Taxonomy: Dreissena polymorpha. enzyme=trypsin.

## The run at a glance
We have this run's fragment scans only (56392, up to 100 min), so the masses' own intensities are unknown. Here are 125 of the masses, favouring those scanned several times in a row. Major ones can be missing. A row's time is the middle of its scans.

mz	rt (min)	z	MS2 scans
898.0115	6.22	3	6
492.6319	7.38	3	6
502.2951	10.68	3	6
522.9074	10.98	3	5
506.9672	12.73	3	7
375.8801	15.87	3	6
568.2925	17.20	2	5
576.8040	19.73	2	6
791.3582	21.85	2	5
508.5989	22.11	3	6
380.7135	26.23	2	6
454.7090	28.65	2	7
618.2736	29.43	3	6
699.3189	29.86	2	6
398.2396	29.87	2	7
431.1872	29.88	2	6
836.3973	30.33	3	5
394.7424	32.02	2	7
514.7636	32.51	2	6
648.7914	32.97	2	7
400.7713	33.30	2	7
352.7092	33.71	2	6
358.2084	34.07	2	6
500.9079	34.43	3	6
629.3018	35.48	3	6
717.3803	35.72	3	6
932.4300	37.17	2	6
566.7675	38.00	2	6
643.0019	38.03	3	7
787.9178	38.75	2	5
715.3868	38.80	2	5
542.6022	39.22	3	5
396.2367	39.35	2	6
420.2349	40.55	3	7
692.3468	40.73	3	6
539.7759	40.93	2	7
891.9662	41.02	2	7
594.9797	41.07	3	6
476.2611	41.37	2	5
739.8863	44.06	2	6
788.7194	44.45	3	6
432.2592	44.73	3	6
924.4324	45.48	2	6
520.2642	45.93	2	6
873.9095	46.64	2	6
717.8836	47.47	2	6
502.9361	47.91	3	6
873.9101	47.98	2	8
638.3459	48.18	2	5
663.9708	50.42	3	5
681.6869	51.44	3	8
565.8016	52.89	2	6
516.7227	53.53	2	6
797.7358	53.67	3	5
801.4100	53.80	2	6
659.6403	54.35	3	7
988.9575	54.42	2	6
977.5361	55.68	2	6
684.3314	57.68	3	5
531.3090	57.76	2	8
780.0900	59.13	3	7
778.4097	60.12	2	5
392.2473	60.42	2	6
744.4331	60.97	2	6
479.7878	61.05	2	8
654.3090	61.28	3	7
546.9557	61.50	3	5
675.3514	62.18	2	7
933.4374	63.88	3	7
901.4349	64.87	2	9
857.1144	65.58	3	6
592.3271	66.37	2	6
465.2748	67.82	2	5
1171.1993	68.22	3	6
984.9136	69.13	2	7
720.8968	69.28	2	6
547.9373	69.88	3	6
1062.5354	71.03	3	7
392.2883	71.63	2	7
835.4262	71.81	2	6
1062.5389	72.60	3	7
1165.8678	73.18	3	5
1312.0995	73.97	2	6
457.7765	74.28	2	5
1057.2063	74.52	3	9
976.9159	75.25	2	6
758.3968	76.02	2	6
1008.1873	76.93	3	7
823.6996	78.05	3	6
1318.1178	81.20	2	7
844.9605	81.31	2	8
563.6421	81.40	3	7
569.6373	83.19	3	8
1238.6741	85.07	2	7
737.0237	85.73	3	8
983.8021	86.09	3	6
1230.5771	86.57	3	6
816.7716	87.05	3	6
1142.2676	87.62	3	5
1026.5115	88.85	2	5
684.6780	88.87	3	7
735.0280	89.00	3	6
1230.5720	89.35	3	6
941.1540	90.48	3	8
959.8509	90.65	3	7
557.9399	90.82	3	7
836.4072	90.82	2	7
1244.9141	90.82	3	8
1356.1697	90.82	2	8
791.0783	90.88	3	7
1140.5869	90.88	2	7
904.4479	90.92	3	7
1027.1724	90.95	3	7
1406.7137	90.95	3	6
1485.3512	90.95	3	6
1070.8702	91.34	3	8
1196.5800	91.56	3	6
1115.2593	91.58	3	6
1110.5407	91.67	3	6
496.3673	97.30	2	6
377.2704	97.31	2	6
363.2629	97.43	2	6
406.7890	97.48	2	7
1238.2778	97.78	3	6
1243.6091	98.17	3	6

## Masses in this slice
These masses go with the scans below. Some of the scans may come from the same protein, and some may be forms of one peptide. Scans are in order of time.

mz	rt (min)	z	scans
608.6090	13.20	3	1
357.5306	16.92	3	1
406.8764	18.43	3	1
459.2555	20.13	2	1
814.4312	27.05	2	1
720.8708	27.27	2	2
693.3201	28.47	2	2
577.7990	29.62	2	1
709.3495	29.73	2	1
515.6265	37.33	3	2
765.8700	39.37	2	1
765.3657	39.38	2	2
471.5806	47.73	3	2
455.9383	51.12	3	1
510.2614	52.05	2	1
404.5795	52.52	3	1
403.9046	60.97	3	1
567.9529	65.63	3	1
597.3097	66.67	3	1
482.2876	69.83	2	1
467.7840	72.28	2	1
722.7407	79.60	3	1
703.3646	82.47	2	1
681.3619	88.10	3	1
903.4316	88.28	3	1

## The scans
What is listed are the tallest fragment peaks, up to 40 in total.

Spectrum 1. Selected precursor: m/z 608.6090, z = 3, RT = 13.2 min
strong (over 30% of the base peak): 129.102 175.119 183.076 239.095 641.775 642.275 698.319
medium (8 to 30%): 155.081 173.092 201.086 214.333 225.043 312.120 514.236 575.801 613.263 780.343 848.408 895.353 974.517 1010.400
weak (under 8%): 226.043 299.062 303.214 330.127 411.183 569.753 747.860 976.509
What it could be:
  EAEVLGSKDDHESHDR [very strong]
Protein: ABC transporter domain-containing protein (DPMN_059650, A0A9D4HHF7)
Peak labels:
* 642.275 = y11^2+i
* 641.775 = y11^2
* 698.319 = y12^2
* 175.119 = y1
* 183.076 = b2-H2O
* 780.343 = y6
* 173.092 = a2
* 514.236 = y4
* 1010.400 = y8
* 312.120 = b3-H2O
* 201.086 = b2
* 613.263 = y10^2
* 895.353 = y7
* 747.860 = y13^2
* 569.753 = y9^2
* 411.183 = b4-H2O
* 330.127 = b3

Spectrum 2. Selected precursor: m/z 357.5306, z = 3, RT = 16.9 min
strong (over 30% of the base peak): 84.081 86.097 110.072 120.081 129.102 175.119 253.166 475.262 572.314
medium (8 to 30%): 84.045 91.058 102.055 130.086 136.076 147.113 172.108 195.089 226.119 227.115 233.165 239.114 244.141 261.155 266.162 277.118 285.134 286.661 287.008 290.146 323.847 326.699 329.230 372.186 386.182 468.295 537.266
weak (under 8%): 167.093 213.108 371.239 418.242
What it could be:
  THFIPGKDR [very strong]
Protein: Uncharacterized protein (DPMN_172937, A0A9D4E388)
Peak labels:
* 110.072 = Imm-H
* 84.081 = Imm-K-NH3
* 120.081 = Imm-F
* 86.097 = Imm-L/I
* 475.262 = y4
* 175.119 = y1
* 572.314 = y5
* 286.661 = y5^2
* 386.182 = b3
* 239.114 = b2
* 290.146 = y2
* 323.847 = y8^3
* 418.242 = y3

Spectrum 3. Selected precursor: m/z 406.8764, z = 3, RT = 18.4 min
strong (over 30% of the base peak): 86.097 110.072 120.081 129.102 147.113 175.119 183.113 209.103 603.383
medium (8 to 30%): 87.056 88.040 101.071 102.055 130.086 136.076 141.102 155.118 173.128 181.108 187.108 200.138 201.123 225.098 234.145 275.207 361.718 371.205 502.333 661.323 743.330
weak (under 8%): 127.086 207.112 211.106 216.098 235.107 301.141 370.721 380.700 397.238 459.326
What it could be:
  KFSLDEQHSK [strong]
Protein: SLIT-ROBO Rho GTPase activating protein (DPMN_005057, A0A9D4MSH6)
Peak labels:
* 129.102 = y1-H2O
* 86.097 = Imm-L/I
* 110.072 = Imm-H
* 120.081 = Imm-F
* 147.113 = y1
* 102.055 = Imm-E
* 130.086 = y1-NH3
* 88.040 = Imm-D
* 743.330 = y6
* 234.145 = y2
* 371.205 = y3
* 101.071 = Imm-Q

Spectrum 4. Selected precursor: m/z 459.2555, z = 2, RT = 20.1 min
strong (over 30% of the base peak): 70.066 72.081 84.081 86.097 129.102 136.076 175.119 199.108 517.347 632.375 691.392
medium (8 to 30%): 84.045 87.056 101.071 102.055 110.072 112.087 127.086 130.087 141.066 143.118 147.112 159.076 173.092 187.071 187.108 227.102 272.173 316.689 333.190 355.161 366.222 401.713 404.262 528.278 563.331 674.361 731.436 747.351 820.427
What it could be:
  ADVDLTKR [very strong]
Protein: Small ribosomal subunit protein uS13 (DPMN_152535, A0A9D4FJ26)
Peak labels:
* 72.081 = Imm-V
* 86.097 = Imm-L/I
* 632.375 = y5
* 84.081 = Imm-K-NH3
* 175.119 = y1
* 517.347 = y4
* 187.071 = b2
* 366.222 = y6^2
* 404.262 = y3
* 731.436 = y6
* 159.076 = a2
* 316.689 = y5^2
* 112.087 = Imm-R-NH3

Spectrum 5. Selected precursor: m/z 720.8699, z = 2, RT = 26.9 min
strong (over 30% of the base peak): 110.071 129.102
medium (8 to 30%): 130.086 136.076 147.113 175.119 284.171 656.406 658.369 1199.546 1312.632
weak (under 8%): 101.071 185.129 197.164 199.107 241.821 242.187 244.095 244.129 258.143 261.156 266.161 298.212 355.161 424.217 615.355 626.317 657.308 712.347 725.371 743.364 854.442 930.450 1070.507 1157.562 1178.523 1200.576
What it could be:
  KLETDLDDVQHK [very strong]
Protein: SLIT-ROBO Rho GTPase activating protein (DPMN_005057, A0A9D4MSH6)
Peak labels:
* 129.102 = y1-H2O
* 110.071 = Imm-H
* 284.171 = y2
* 1199.546 = y10
* 1312.632 = y11
* 147.113 = y1
* 130.086 = y1-NH3
* 266.161 = y2-H2O
* 854.442 = y7
* 712.347 = prec-NH3^2
* 1070.507 = y9
* 1157.562 = b10
* 101.071 = Imm-Q
* 930.450 = b8
* 626.317 = y5
* 242.187 = b2

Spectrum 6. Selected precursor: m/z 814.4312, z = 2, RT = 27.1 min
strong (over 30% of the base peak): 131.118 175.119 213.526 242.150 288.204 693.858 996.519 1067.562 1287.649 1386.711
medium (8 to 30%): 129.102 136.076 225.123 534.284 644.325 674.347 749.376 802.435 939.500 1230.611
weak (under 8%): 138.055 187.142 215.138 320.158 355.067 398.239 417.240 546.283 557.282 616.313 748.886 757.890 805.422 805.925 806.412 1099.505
What it could be:
  LQVGYAGHKQEELR [very strong]
Protein: Uncharacterized protein (DPMN_099605, A0A9D4R7D9)
Peak labels:
* 242.150 = b2
* 1287.649 = y11
* 1067.562 = y9
* 1386.711 = y12
* 996.519 = y8
* 693.858 = y12^2
* 175.119 = y1
* 288.204 = y2
* 802.435 = y6
* 644.325 = y11^2
* 749.376 = y13-NH3^2
* 225.123 = b2-NH3
* 1230.611 = y10
* 136.076 = Imm-Y
* 674.347 = y5
* 939.500 = y7
* 534.284 = y9^2
* 805.925 = prec-NH3^2
* 748.886 = y13-H2O^2
* 757.890 = y13^2
* 417.240 = y3
* 320.158 = VGY internal
* 805.422 = prec-H2O^2
* 398.239 = b4
* 546.283 = y4

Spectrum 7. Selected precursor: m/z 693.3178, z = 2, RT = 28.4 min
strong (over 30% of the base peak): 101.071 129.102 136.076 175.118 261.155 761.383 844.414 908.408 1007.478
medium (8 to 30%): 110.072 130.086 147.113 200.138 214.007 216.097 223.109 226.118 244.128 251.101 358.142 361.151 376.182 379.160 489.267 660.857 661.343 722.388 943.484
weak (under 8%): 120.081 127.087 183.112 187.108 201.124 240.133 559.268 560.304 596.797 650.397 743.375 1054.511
What it could be:
  YSQVM[Oxidation]SNALDNK [strong]
Protein: Small ribosomal subunit protein uS13 (DPMN_152535, A0A9D4FJ26)
Peak labels:
* 136.076 = Imm-Y
* 129.102 = y1-H2O
* 101.071 = Imm-Q
* 261.155 = y2
* 761.383 = y7
* 908.408 = y8
* 844.414 = y8-CH4SO
* 1007.478 = y9
* 361.151 = b3-H2O
* 147.113 = y1
* 376.182 = y3
* 223.109 = a2
* 943.484 = y9-CH4SO
* 216.097 = SQ internal
* 379.160 = b3
* 489.267 = y4
* 130.086 = y1-NH3
* 244.128 = y2-NH3
* 251.101 = b2
* 560.304 = y5
* 559.268 = y10-H2O^2
* 743.375 = y7-H2O

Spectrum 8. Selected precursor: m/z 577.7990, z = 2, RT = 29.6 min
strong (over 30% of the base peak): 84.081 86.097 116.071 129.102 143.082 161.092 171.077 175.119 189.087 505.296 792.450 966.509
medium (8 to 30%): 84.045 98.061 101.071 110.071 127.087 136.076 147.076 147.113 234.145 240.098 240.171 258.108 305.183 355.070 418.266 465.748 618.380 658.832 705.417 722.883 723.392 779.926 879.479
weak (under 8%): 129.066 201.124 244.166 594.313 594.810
What it could be:
  STSSSSLSLASK [very strong]
Protein: SLIT-ROBO Rho GTPase activating protein (DPMN_005057, A0A9D4MSH6)
Peak labels:
* 129.102 = y1-H2O
* 84.081 = Imm-K-NH3
* 161.092 = a2
* 966.509 = y10
* 189.087 = b2
* 86.097 = Imm-L/I
* 792.450 = y8
* 171.077 = b2-H2O
* 505.296 = y5
* 258.108 = b3-H2O
* 879.479 = y9
* 305.183 = y3
* 705.417 = y7
* 234.145 = y2
* 147.113 = y1
* 618.380 = y6
* 418.266 = y4
* 201.124 = SL internal

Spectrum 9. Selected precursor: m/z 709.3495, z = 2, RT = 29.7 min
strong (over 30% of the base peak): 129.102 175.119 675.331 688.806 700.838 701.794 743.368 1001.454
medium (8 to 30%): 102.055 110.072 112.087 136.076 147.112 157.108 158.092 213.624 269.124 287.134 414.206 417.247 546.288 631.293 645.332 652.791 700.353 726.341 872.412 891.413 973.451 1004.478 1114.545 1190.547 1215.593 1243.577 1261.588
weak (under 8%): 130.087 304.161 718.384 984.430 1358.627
What it could be:
  RAGELTDEEIER [very strong]
Protein: Small ribosomal subunit protein uS13 (DPMN_152535, A0A9D4FJ26)
Peak labels:
* 175.119 = y1
* 700.838 = prec-NH3^2
* 743.368 = b7
* 675.331 = y5
* 1001.454 = b9
* 700.353 = prec-H2O^2
* 417.247 = y3
* 631.293 = y11^2
* 1243.577 = b11
* 1261.588 = y11
* 872.412 = b8
* 112.087 = Imm-R-NH3
* 287.134 = y2-NH3
* 157.108 = y1-H2O
* 1004.478 = y8
* 1114.545 = b10
* 726.341 = b7-NH3
* 891.413 = y7
* 1190.547 = y10
* 158.092 = y1-NH3
* 1215.593 = a11
* 546.288 = y4
* 102.055 = Imm-E
* 414.206 = b4
* 304.161 = y2
* 984.430 = b9-NH3

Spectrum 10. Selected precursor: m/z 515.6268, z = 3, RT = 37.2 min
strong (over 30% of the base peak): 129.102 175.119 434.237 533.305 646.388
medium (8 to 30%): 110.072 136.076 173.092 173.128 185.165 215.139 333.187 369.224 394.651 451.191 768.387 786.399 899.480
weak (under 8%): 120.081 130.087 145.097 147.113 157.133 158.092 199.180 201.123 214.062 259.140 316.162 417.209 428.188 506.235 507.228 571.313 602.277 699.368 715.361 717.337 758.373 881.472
What it could be:
  IAKEEGASIIVTGTR [very strong]
Protein: UspA domain-containing protein (DPMN_004528, A0A9D4MRG4)
Peak labels:
* 533.305 = y5
* 434.237 = y4
* 646.388 = y6
* 175.119 = y1
* 333.187 = y3
* 786.399 = b8
* 899.480 = b9
* 768.387 = b8-H2O
* 173.128 = SI-CO internal
* 201.123 = SI internal
* 699.368 = b7
* 417.209 = y4-NH3
* 881.472 = b9-H2O
* 158.092 = y1-NH3
* 571.313 = b5
* 259.140 = y2-NH3
* 316.162 = y3-NH3
* 157.133 = a2

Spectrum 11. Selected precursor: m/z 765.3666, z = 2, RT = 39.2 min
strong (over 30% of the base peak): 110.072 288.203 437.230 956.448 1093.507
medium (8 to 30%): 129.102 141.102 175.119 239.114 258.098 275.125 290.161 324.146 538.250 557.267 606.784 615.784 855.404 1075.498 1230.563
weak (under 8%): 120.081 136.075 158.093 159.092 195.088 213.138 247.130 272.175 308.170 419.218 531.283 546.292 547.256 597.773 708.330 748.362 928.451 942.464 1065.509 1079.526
What it could be:
  WIHFNWGDEGLR [weak]
Protein: RNA methyltransferase (DPMN_128887, A0A9D4H096), if the peptide is right
Peak labels:
* 110.072 = Imm-H
* 1093.507 = y9
* 437.230 = b3
* 288.203 = y2
* 175.119 = y1
* 538.250 = y9-H2O^2
* 615.784 = y10^2
* 1230.563 = y10
* 606.784 = y10-H2O^2
* 1075.498 = y9-H2O
* 159.092 = Imm-W
* 272.175 = a2
* 547.256 = y9^2
* 158.093 = y1-NH3
* 120.081 = Imm-F
* 419.218 = b3-H2O

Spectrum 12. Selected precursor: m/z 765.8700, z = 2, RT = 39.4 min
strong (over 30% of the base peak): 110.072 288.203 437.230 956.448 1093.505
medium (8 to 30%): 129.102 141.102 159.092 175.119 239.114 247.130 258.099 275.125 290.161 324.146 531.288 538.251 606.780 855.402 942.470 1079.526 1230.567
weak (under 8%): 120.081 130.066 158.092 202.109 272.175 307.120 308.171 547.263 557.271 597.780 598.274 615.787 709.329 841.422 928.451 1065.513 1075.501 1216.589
What it could be:
  WIHFNWGDEGLR as its M+1 isotope [weak]
Protein: RNA methyltransferase (DPMN_128887, A0A9D4H096), if the peptide is right
Peak labels:
* 110.072 = Imm-H
* 1093.505 = y9
* 288.203 = y2
* 437.230 = b3
* 175.119 = y1
* 1230.567 = y10
* 538.251 = y9-H2O^2
* 159.092 = Imm-W
* 606.780 = y10-H2O^2
* 272.175 = a2
* 615.787 = y10^2
* 1075.501 = y9-H2O
* 158.092 = y1-NH3
* 120.081 = Imm-F

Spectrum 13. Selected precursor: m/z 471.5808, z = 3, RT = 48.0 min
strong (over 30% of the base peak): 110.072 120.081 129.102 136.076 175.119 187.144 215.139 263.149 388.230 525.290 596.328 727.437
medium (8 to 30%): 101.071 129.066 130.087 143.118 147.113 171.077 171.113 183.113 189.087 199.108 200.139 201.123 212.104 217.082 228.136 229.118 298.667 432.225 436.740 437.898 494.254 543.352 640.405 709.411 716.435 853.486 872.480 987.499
What it could be:
  TPNLDYLAHGGVR [very strong]
Protein: Sulfatase N-terminal domain-containing protein (DPMN_082370, A0A9D3Y7I1)
Peak labels:
* 136.076 = Imm-Y
* 388.230 = y4
* 110.072 = Imm-H
* 596.328 = y6
* 175.119 = y1
* 263.149 = y5^2
* 525.290 = y5
* 200.139 = NL-CO internal
* 709.411 = y7
* 212.104 = PN internal
* 201.123 = LD-CO internal
* 987.499 = y9
* 171.113 = a2
* 872.480 = y8
* 494.254 = y9^2
* 228.136 = NL internal
* 436.740 = y8^2
* 298.667 = y6^2
* 437.898 = y12^3
* 199.108 = b2
* 229.118 = LD internal

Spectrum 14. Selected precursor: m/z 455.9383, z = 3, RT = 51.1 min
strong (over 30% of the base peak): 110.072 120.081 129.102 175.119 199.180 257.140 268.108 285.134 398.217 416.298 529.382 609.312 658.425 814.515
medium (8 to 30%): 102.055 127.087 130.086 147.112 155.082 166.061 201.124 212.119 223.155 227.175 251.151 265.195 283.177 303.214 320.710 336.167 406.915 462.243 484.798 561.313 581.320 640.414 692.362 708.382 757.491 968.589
What it could be:
  FHLGPGVELLKR [very strong]
Protein: SLIT-ROBO Rho GTPase activating protein (DPMN_005057, A0A9D4MSH6)
Peak labels:
* 285.134 = b2
* 658.425 = y5
* 175.119 = y1
* 529.382 = y4
* 416.298 = y3
* 110.072 = Imm-H
* 814.515 = y7
* 199.180 = LL-CO internal
* 609.312 = b6
* 120.081 = Imm-F
* 398.217 = b3
* 257.140 = a2
* 155.082 = GP internal
* 102.055 = Imm-E
* 484.798 = y9^2
* 303.214 = y2
* 320.710 = y5-H2O^2
* 127.087 = GP-CO internal
* 251.151 = HL internal
* 406.915 = y11^3
* 640.414 = y5-H2O
* 227.175 = LL internal
* 708.382 = b7
* 968.589 = y9
* 757.491 = y6
* 265.195 = y4^2
* 223.155 = HL-CO internal
* 581.320 = a6

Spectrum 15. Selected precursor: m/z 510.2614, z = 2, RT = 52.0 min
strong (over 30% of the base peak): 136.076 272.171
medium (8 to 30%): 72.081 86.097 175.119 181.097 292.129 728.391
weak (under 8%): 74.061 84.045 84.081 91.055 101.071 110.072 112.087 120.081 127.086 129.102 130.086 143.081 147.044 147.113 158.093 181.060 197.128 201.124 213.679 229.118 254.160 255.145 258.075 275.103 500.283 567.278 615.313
What it could be:
  YQIDLDPR [very strong]
Protein: non-specific serine/threonine protein kinase (DPMN_177961, A0A9D4EC00)
Peak labels:
* 272.171 = y2
* 136.076 = Imm-Y
* 86.097 = Imm-L/I
* 292.129 = b2
* 175.119 = y1
* 728.391 = y6
* 275.103 = b2-NH3
* 255.145 = y2-NH3
* 615.313 = y5
* 229.118 = ID internal
* 84.045 = Imm-Q-NH3
* 254.160 = y2-H2O
* 500.283 = y4
* 158.093 = y1-NH3
* 201.124 = ID-CO internal
* 101.071 = Imm-Q
* 112.087 = Imm-R-NH3

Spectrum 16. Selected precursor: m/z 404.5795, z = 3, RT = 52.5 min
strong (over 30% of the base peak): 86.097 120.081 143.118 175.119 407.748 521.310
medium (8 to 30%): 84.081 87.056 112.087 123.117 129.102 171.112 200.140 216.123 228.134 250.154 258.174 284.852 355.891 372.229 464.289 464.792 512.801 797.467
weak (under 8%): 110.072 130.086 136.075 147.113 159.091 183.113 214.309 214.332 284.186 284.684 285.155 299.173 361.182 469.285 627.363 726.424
What it could be:
  GLNLAVEALRR [very strong]
Protein: fatty acid amide hydrolase (DPMN_058651, A0A9D4C2G7)
Peak labels:
* 143.118 = a2
* 86.097 = Imm-L/I
* 175.119 = y1
* 521.310 = y9^2
* 407.748 = y7^2
* 200.140 = LN-CO internal
* 512.801 = y9-NH3^2
* 171.112 = b2
* 228.134 = LN internal
* 372.229 = y6^2
* 464.792 = y8^2+i
* 464.289 = y8^2
* 87.056 = Imm-N
* 258.174 = y4^2
* 797.467 = y7-NH3
* 112.087 = Imm-R-NH3
* 299.173 = NLA internal
* 285.155 = b3
* 726.424 = y6-NH3

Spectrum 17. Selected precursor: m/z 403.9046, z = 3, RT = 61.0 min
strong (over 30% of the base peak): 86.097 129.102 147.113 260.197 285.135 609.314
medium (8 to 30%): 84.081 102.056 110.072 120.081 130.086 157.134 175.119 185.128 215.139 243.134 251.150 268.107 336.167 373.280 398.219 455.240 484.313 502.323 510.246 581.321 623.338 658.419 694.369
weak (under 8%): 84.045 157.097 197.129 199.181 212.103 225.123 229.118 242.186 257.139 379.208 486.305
Relative to scan 14, this peptide measures about 156.10 Da lighter. Shared peaks include that scan's b2, b3 and b6. Moved by the same mass: that scan's y2 to 147.113 (y1 here), y3 to 260.197 (y2 here), y4 to 373.280 (y3 here), y5 to 502.323 (y4 here), y7 to 658.419 (y6 here).
What it could be:
  FHLGPGVELLK [very strong]
Protein: SLIT-ROBO Rho GTPase activating protein (DPMN_005057, A0A9D4MSH6)
Peak labels:
* 86.097 = Imm-L/I
* 147.113 = y1
* 285.135 = b2
* 260.197 = y2
* 129.102 = y1-H2O
* 609.314 = b6
* 502.323 = y4
* 130.086 = y1-NH3
* 84.081 = Imm-K-NH3
* 398.219 = b3
* 110.072 = Imm-H
* 455.240 = b4
* 243.134 = EL internal
* 120.081 = Imm-F
* 581.321 = a6
* 484.313 = y4-H2O
* 215.139 = EL-CO internal
* 373.280 = y3
* 102.056 = Imm-E
* 658.419 = y6
* 251.150 = HL internal
* 84.045 = Imm-E-H2O
* 229.118 = VE internal
* 212.103 = GPG internal
* 242.186 = y2-H2O
* 157.097 = GV internal
* 225.123 = EL-H2O internal
* 257.139 = a2

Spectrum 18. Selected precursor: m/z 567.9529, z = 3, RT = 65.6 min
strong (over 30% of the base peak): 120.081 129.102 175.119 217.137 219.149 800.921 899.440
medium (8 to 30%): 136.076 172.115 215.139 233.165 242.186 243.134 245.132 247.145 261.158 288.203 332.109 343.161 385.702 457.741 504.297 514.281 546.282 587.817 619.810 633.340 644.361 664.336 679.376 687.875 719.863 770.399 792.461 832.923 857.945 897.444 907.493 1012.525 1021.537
What it could be:
  MLESDILEHEVVMR as its M+1 isotope [very strong]
Protein: SLIT-ROBO Rho GTPase activating protein (DPMN_005057, A0A9D4MSH6)
Peak labels:
* 217.137 = a2
* 175.119 = y1
* 899.440 = y7
* 770.399 = y6
* 1012.525 = y8
* 633.340 = y5
* 504.297 = y4
* 332.109 = ESD internal
* 385.702 = y6^2
* 664.336 = y11^2
* 245.132 = b2

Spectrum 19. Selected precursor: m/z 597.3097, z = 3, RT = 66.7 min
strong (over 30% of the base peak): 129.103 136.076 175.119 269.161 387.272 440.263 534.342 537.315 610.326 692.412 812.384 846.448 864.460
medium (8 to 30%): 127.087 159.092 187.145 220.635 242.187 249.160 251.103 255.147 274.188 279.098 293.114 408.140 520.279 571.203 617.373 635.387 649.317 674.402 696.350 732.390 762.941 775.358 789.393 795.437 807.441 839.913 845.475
What it could be: unknown

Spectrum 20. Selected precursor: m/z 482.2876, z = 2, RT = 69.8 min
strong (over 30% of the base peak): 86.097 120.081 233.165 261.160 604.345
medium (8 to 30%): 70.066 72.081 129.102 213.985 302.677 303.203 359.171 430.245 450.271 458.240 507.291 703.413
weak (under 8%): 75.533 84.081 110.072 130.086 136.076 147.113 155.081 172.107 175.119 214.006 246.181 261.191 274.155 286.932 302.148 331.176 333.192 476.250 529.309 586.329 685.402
What it could be:
  LFVPGFGVK [very strong]
Protein: Uncharacterized protein (DPMN_119294, A0A9D4GLP5)
Peak labels:
* 233.165 = a2
* 604.345 = y6
* 261.160 = b2
* 86.097 = Imm-L/I
* 120.081 = Imm-F
* 703.413 = y7
* 72.081 = Imm-V
* 359.171 = PGFG internal
* 458.240 = PGFGV internal
* 302.677 = y6^2
* 70.066 = Imm-P
* 129.102 = y1-H2O
* 507.291 = y5
* 450.271 = y4
* 303.203 = y3
* 84.081 = Imm-K-NH3
* 302.148 = PGF internal
* 155.081 = PG internal
* 130.086 = y1-NH3
* 147.113 = y1
* 246.181 = y2

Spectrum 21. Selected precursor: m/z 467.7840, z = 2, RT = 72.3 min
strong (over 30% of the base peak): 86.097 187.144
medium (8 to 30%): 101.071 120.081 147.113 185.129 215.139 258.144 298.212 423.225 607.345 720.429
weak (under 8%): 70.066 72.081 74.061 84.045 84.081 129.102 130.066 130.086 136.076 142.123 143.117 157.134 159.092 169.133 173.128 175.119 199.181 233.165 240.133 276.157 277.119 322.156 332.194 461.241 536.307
What it could be:
  TLIALFEK [very strong]
Protein: Poly A polymerase head domain-containing protein (DPMN_101900, A0A9D4R8P0)
Peak labels:
* 187.144 = a2
* 86.097 = Imm-L/I
* 215.139 = b2
* 720.429 = y6
* 607.345 = y5
* 120.081 = Imm-F
* 423.225 = y3
* 185.129 = IA internal
* 147.113 = y1
* 258.144 = y2-H2O
* 298.212 = LIA internal
* 129.102 = y1-H2O
* 276.157 = y2
* 536.307 = y4
* 74.061 = a1
* 277.119 = FE internal
* 84.081 = Imm-K-NH3
* 461.241 = ALFE internal
* 157.134 = IA-CO internal
* 130.086 = y1-NH3
* 84.045 = Imm-E-H2O

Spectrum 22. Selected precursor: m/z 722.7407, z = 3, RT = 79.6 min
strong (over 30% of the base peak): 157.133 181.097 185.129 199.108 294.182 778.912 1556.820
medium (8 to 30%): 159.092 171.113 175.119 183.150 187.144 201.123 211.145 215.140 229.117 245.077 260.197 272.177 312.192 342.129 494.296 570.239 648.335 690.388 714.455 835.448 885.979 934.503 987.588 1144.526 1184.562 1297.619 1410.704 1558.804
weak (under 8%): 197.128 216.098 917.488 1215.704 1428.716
What it could be:
  LALPTIPEDIDLRDETLLK as its M+1 isotope [very strong]
Protein: polynucleotide adenylyltransferase (DPMN_097541, A0A9D4LDG8)
Peak labels:
* 778.912 = y13^2
* 185.129 = b2
* 181.097 = PT-H2O internal
* 1556.820 = y13
* 199.108 = PT internal
* 294.182 = LPT-H2O internal
* 157.133 = a2
* 171.113 = PT-CO internal
* 260.197 = y2
* 987.588 = y8
* 934.503 = y16^2
* 201.123 = DI-CO internal
* 183.150 = LP-CO internal
* 187.144 = y3^2
* 835.448 = y14^2
* 494.296 = y8^2
* 312.192 = LPT internal
* 342.129 = PED internal
* 570.239 = PEDID internal
* 885.979 = y15^2
* 245.077 = ED internal
* 211.145 = LP internal
* 229.117 = DI internal
* 215.140 = TI internal
* 1215.704 = y10
* 197.128 = TI-H2O internal

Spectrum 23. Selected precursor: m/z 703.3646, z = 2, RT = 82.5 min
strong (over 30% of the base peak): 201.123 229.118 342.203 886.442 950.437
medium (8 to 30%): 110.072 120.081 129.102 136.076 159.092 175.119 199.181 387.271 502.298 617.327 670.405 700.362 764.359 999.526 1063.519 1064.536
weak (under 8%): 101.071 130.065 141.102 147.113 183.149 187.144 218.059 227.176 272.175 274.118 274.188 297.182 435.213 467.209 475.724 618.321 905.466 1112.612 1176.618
What it could be:
  DLLLWM[Oxidation]DDIVR as its M+1 isotope [very strong]
Protein: Uncharacterized protein (DPMN_099605, A0A9D4R7D9)
Peak labels:
* 229.118 = b2
* 201.123 = a2
* 886.442 = y7-CH4SO
* 342.203 = b3
* 950.437 = y7
* 999.526 = y8-CH4SO
* 175.119 = y1
* 764.359 = y6
* 700.362 = y6-CH4SO
* 1063.519 = y8
* 502.298 = y4
* 159.092 = Imm-W
* 387.271 = y3
* 617.327 = y5
* 199.181 = LL-CO internal
* 1112.612 = y9-CH4SO
* 227.176 = LL internal
* 274.188 = y2
* 467.209 = y7-NH3^2
* 475.724 = y7^2
* 1176.618 = y9

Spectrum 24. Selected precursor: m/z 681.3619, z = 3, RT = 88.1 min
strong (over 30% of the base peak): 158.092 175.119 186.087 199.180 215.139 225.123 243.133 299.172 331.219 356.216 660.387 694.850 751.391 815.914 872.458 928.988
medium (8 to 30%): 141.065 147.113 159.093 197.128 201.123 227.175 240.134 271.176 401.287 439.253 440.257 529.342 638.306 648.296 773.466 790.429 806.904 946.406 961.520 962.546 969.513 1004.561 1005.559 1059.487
What it could be:
  NALIELLAQLMEEQDRR [very strong]
Protein: E3 ubiquitin-protein ligase LRSAM1 (DPMN_152897, A0A9D4FJR8)
Peak labels:
* 872.458 = y14^2
* 175.119 = y1
* 815.914 = y13^2
* 299.172 = b3
* 158.092 = a2
* 243.133 = IE internal
* 751.391 = y12^2
* 331.219 = y2
* 928.988 = y15^2
* 186.087 = b2
* 356.216 = LIE internal
* 694.850 = y11^2
* 225.123 = IE-H2O internal
* 199.180 = LI-CO internal
* 215.139 = IE-CO internal
* 638.306 = y10^2
* 227.175 = LI internal
* 271.176 = a3
* 1059.487 = y8-NH3
* 946.406 = y7-NH3
* 806.904 = y13-H2O^2

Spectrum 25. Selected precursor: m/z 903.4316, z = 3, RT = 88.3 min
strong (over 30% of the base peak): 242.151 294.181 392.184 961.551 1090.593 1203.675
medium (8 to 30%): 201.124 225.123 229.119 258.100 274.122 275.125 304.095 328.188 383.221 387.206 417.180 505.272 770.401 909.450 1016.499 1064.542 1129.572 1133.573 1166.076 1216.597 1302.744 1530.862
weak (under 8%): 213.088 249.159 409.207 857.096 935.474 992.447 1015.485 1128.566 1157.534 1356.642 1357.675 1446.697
What it could be: unidentified

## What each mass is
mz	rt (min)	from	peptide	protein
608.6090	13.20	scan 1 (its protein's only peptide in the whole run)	EAEVLGSKDDHESHDR	ABC transporter domain-containing protein (A0A9D4HHF7) (rests on one peptide)
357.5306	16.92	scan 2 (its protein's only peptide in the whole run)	THFIPGKDR	Uncharacterized protein (A0A9D4E388) (rests on one peptide)
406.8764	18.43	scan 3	KFSLDEQHSK	SLIT-ROBO Rho GTPase activating protein (A0A9D4MSH6)
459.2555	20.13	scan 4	ADVDLTKR	Small ribosomal subunit protein uS13 (A0A9D4FJ26)
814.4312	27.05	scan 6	LQVGYAGHKQEELR	Uncharacterized protein (A0A9D4R7D9)
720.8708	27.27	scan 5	KLETDLDDVQHK	SLIT-ROBO Rho GTPase activating protein (A0A9D4MSH6)
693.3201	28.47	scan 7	YSQVM[Oxidation]SNALDNK	Small ribosomal subunit protein uS13 (A0A9D4FJ26)
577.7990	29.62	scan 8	STSSSSLSLASK	SLIT-ROBO Rho GTPase activating protein (A0A9D4MSH6)
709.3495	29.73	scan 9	RAGELTDEEIER	Small ribosomal subunit protein uS13 (A0A9D4FJ26)
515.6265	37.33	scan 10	IAKEEGASIIVTGTR	UspA domain-containing protein (A0A9D4MRG4)
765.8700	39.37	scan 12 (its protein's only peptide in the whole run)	WIHFNWGDEGLR as its M+1 isotope (uncertain)	RNA methyltransferase (A0A9D4H096), if the peptide is right (rests on one peptide)
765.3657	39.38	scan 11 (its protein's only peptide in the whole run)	WIHFNWGDEGLR (uncertain)	RNA methyltransferase (A0A9D4H096), if the peptide is right (rests on one peptide)
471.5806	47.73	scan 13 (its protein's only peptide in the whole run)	TPNLDYLAHGGVR	Sulfatase N-terminal domain-containing protein (A0A9D3Y7I1) (rests on one peptide)
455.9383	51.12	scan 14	FHLGPGVELLKR	SLIT-ROBO Rho GTPase activating protein (A0A9D4MSH6)
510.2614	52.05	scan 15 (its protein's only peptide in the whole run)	YQIDLDPR	non-specific serine/threonine protein kinase (A0A9D4EC00) (rests on one peptide)
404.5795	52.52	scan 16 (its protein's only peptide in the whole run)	GLNLAVEALRR	fatty acid amide hydrolase (A0A9D4C2G7) (rests on one peptide)
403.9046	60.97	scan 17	FHLGPGVELLK	SLIT-ROBO Rho GTPase activating protein (A0A9D4MSH6)
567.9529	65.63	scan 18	MLESDILEHEVVMR as its M+1 isotope	SLIT-ROBO Rho GTPase activating protein (A0A9D4MSH6)
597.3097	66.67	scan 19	unknown	-
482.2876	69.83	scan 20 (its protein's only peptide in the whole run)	LFVPGFGVK	Uncharacterized protein (A0A9D4GLP5) (rests on one peptide)
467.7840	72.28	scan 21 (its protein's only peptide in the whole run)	TLIALFEK	Poly A polymerase head domain-containing protein (A0A9D4R8P0) (rests on one peptide)
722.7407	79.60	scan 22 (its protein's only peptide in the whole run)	LALPTIPEDIDLRDETLLK as its M+1 isotope	polynucleotide adenylyltransferase (A0A9D4LDG8) (rests on one peptide)
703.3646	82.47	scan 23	DLLLWM[Oxidation]DDIVR as its M+1 isotope	Uncharacterized protein (A0A9D4R7D9)
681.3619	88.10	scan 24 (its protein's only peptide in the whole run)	NALIELLAQLMEEQDRR	E3 ubiquitin-protein ligase LRSAM1 (A0A9D4FJR8) (rests on one peptide)
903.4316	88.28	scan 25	unknown	-

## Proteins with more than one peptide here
- Scans 3, 5, 8, 14, 17 and 18: 6 peptides of SLIT-ROBO Rho GTPase activating protein (DPMN_005057, A0A9D4MSH6). These scans cover residues 176-187, 204-217, 265-276, 438-447 and 493-504 of its 512 residues.
- Scans 4, 7 and 9: 3 peptides of Small ribosomal subunit protein uS13 (DPMN_152535, A0A9D4FJ26). These scans cover residues 48-66 and 95-106 of its 152 residues.
- Scans 6 and 23: 2 peptides of Uncharacterized protein (DPMN_099605, A0A9D4R7D9). These scans cover residues 13-26 and 65-75 of its 84 residues.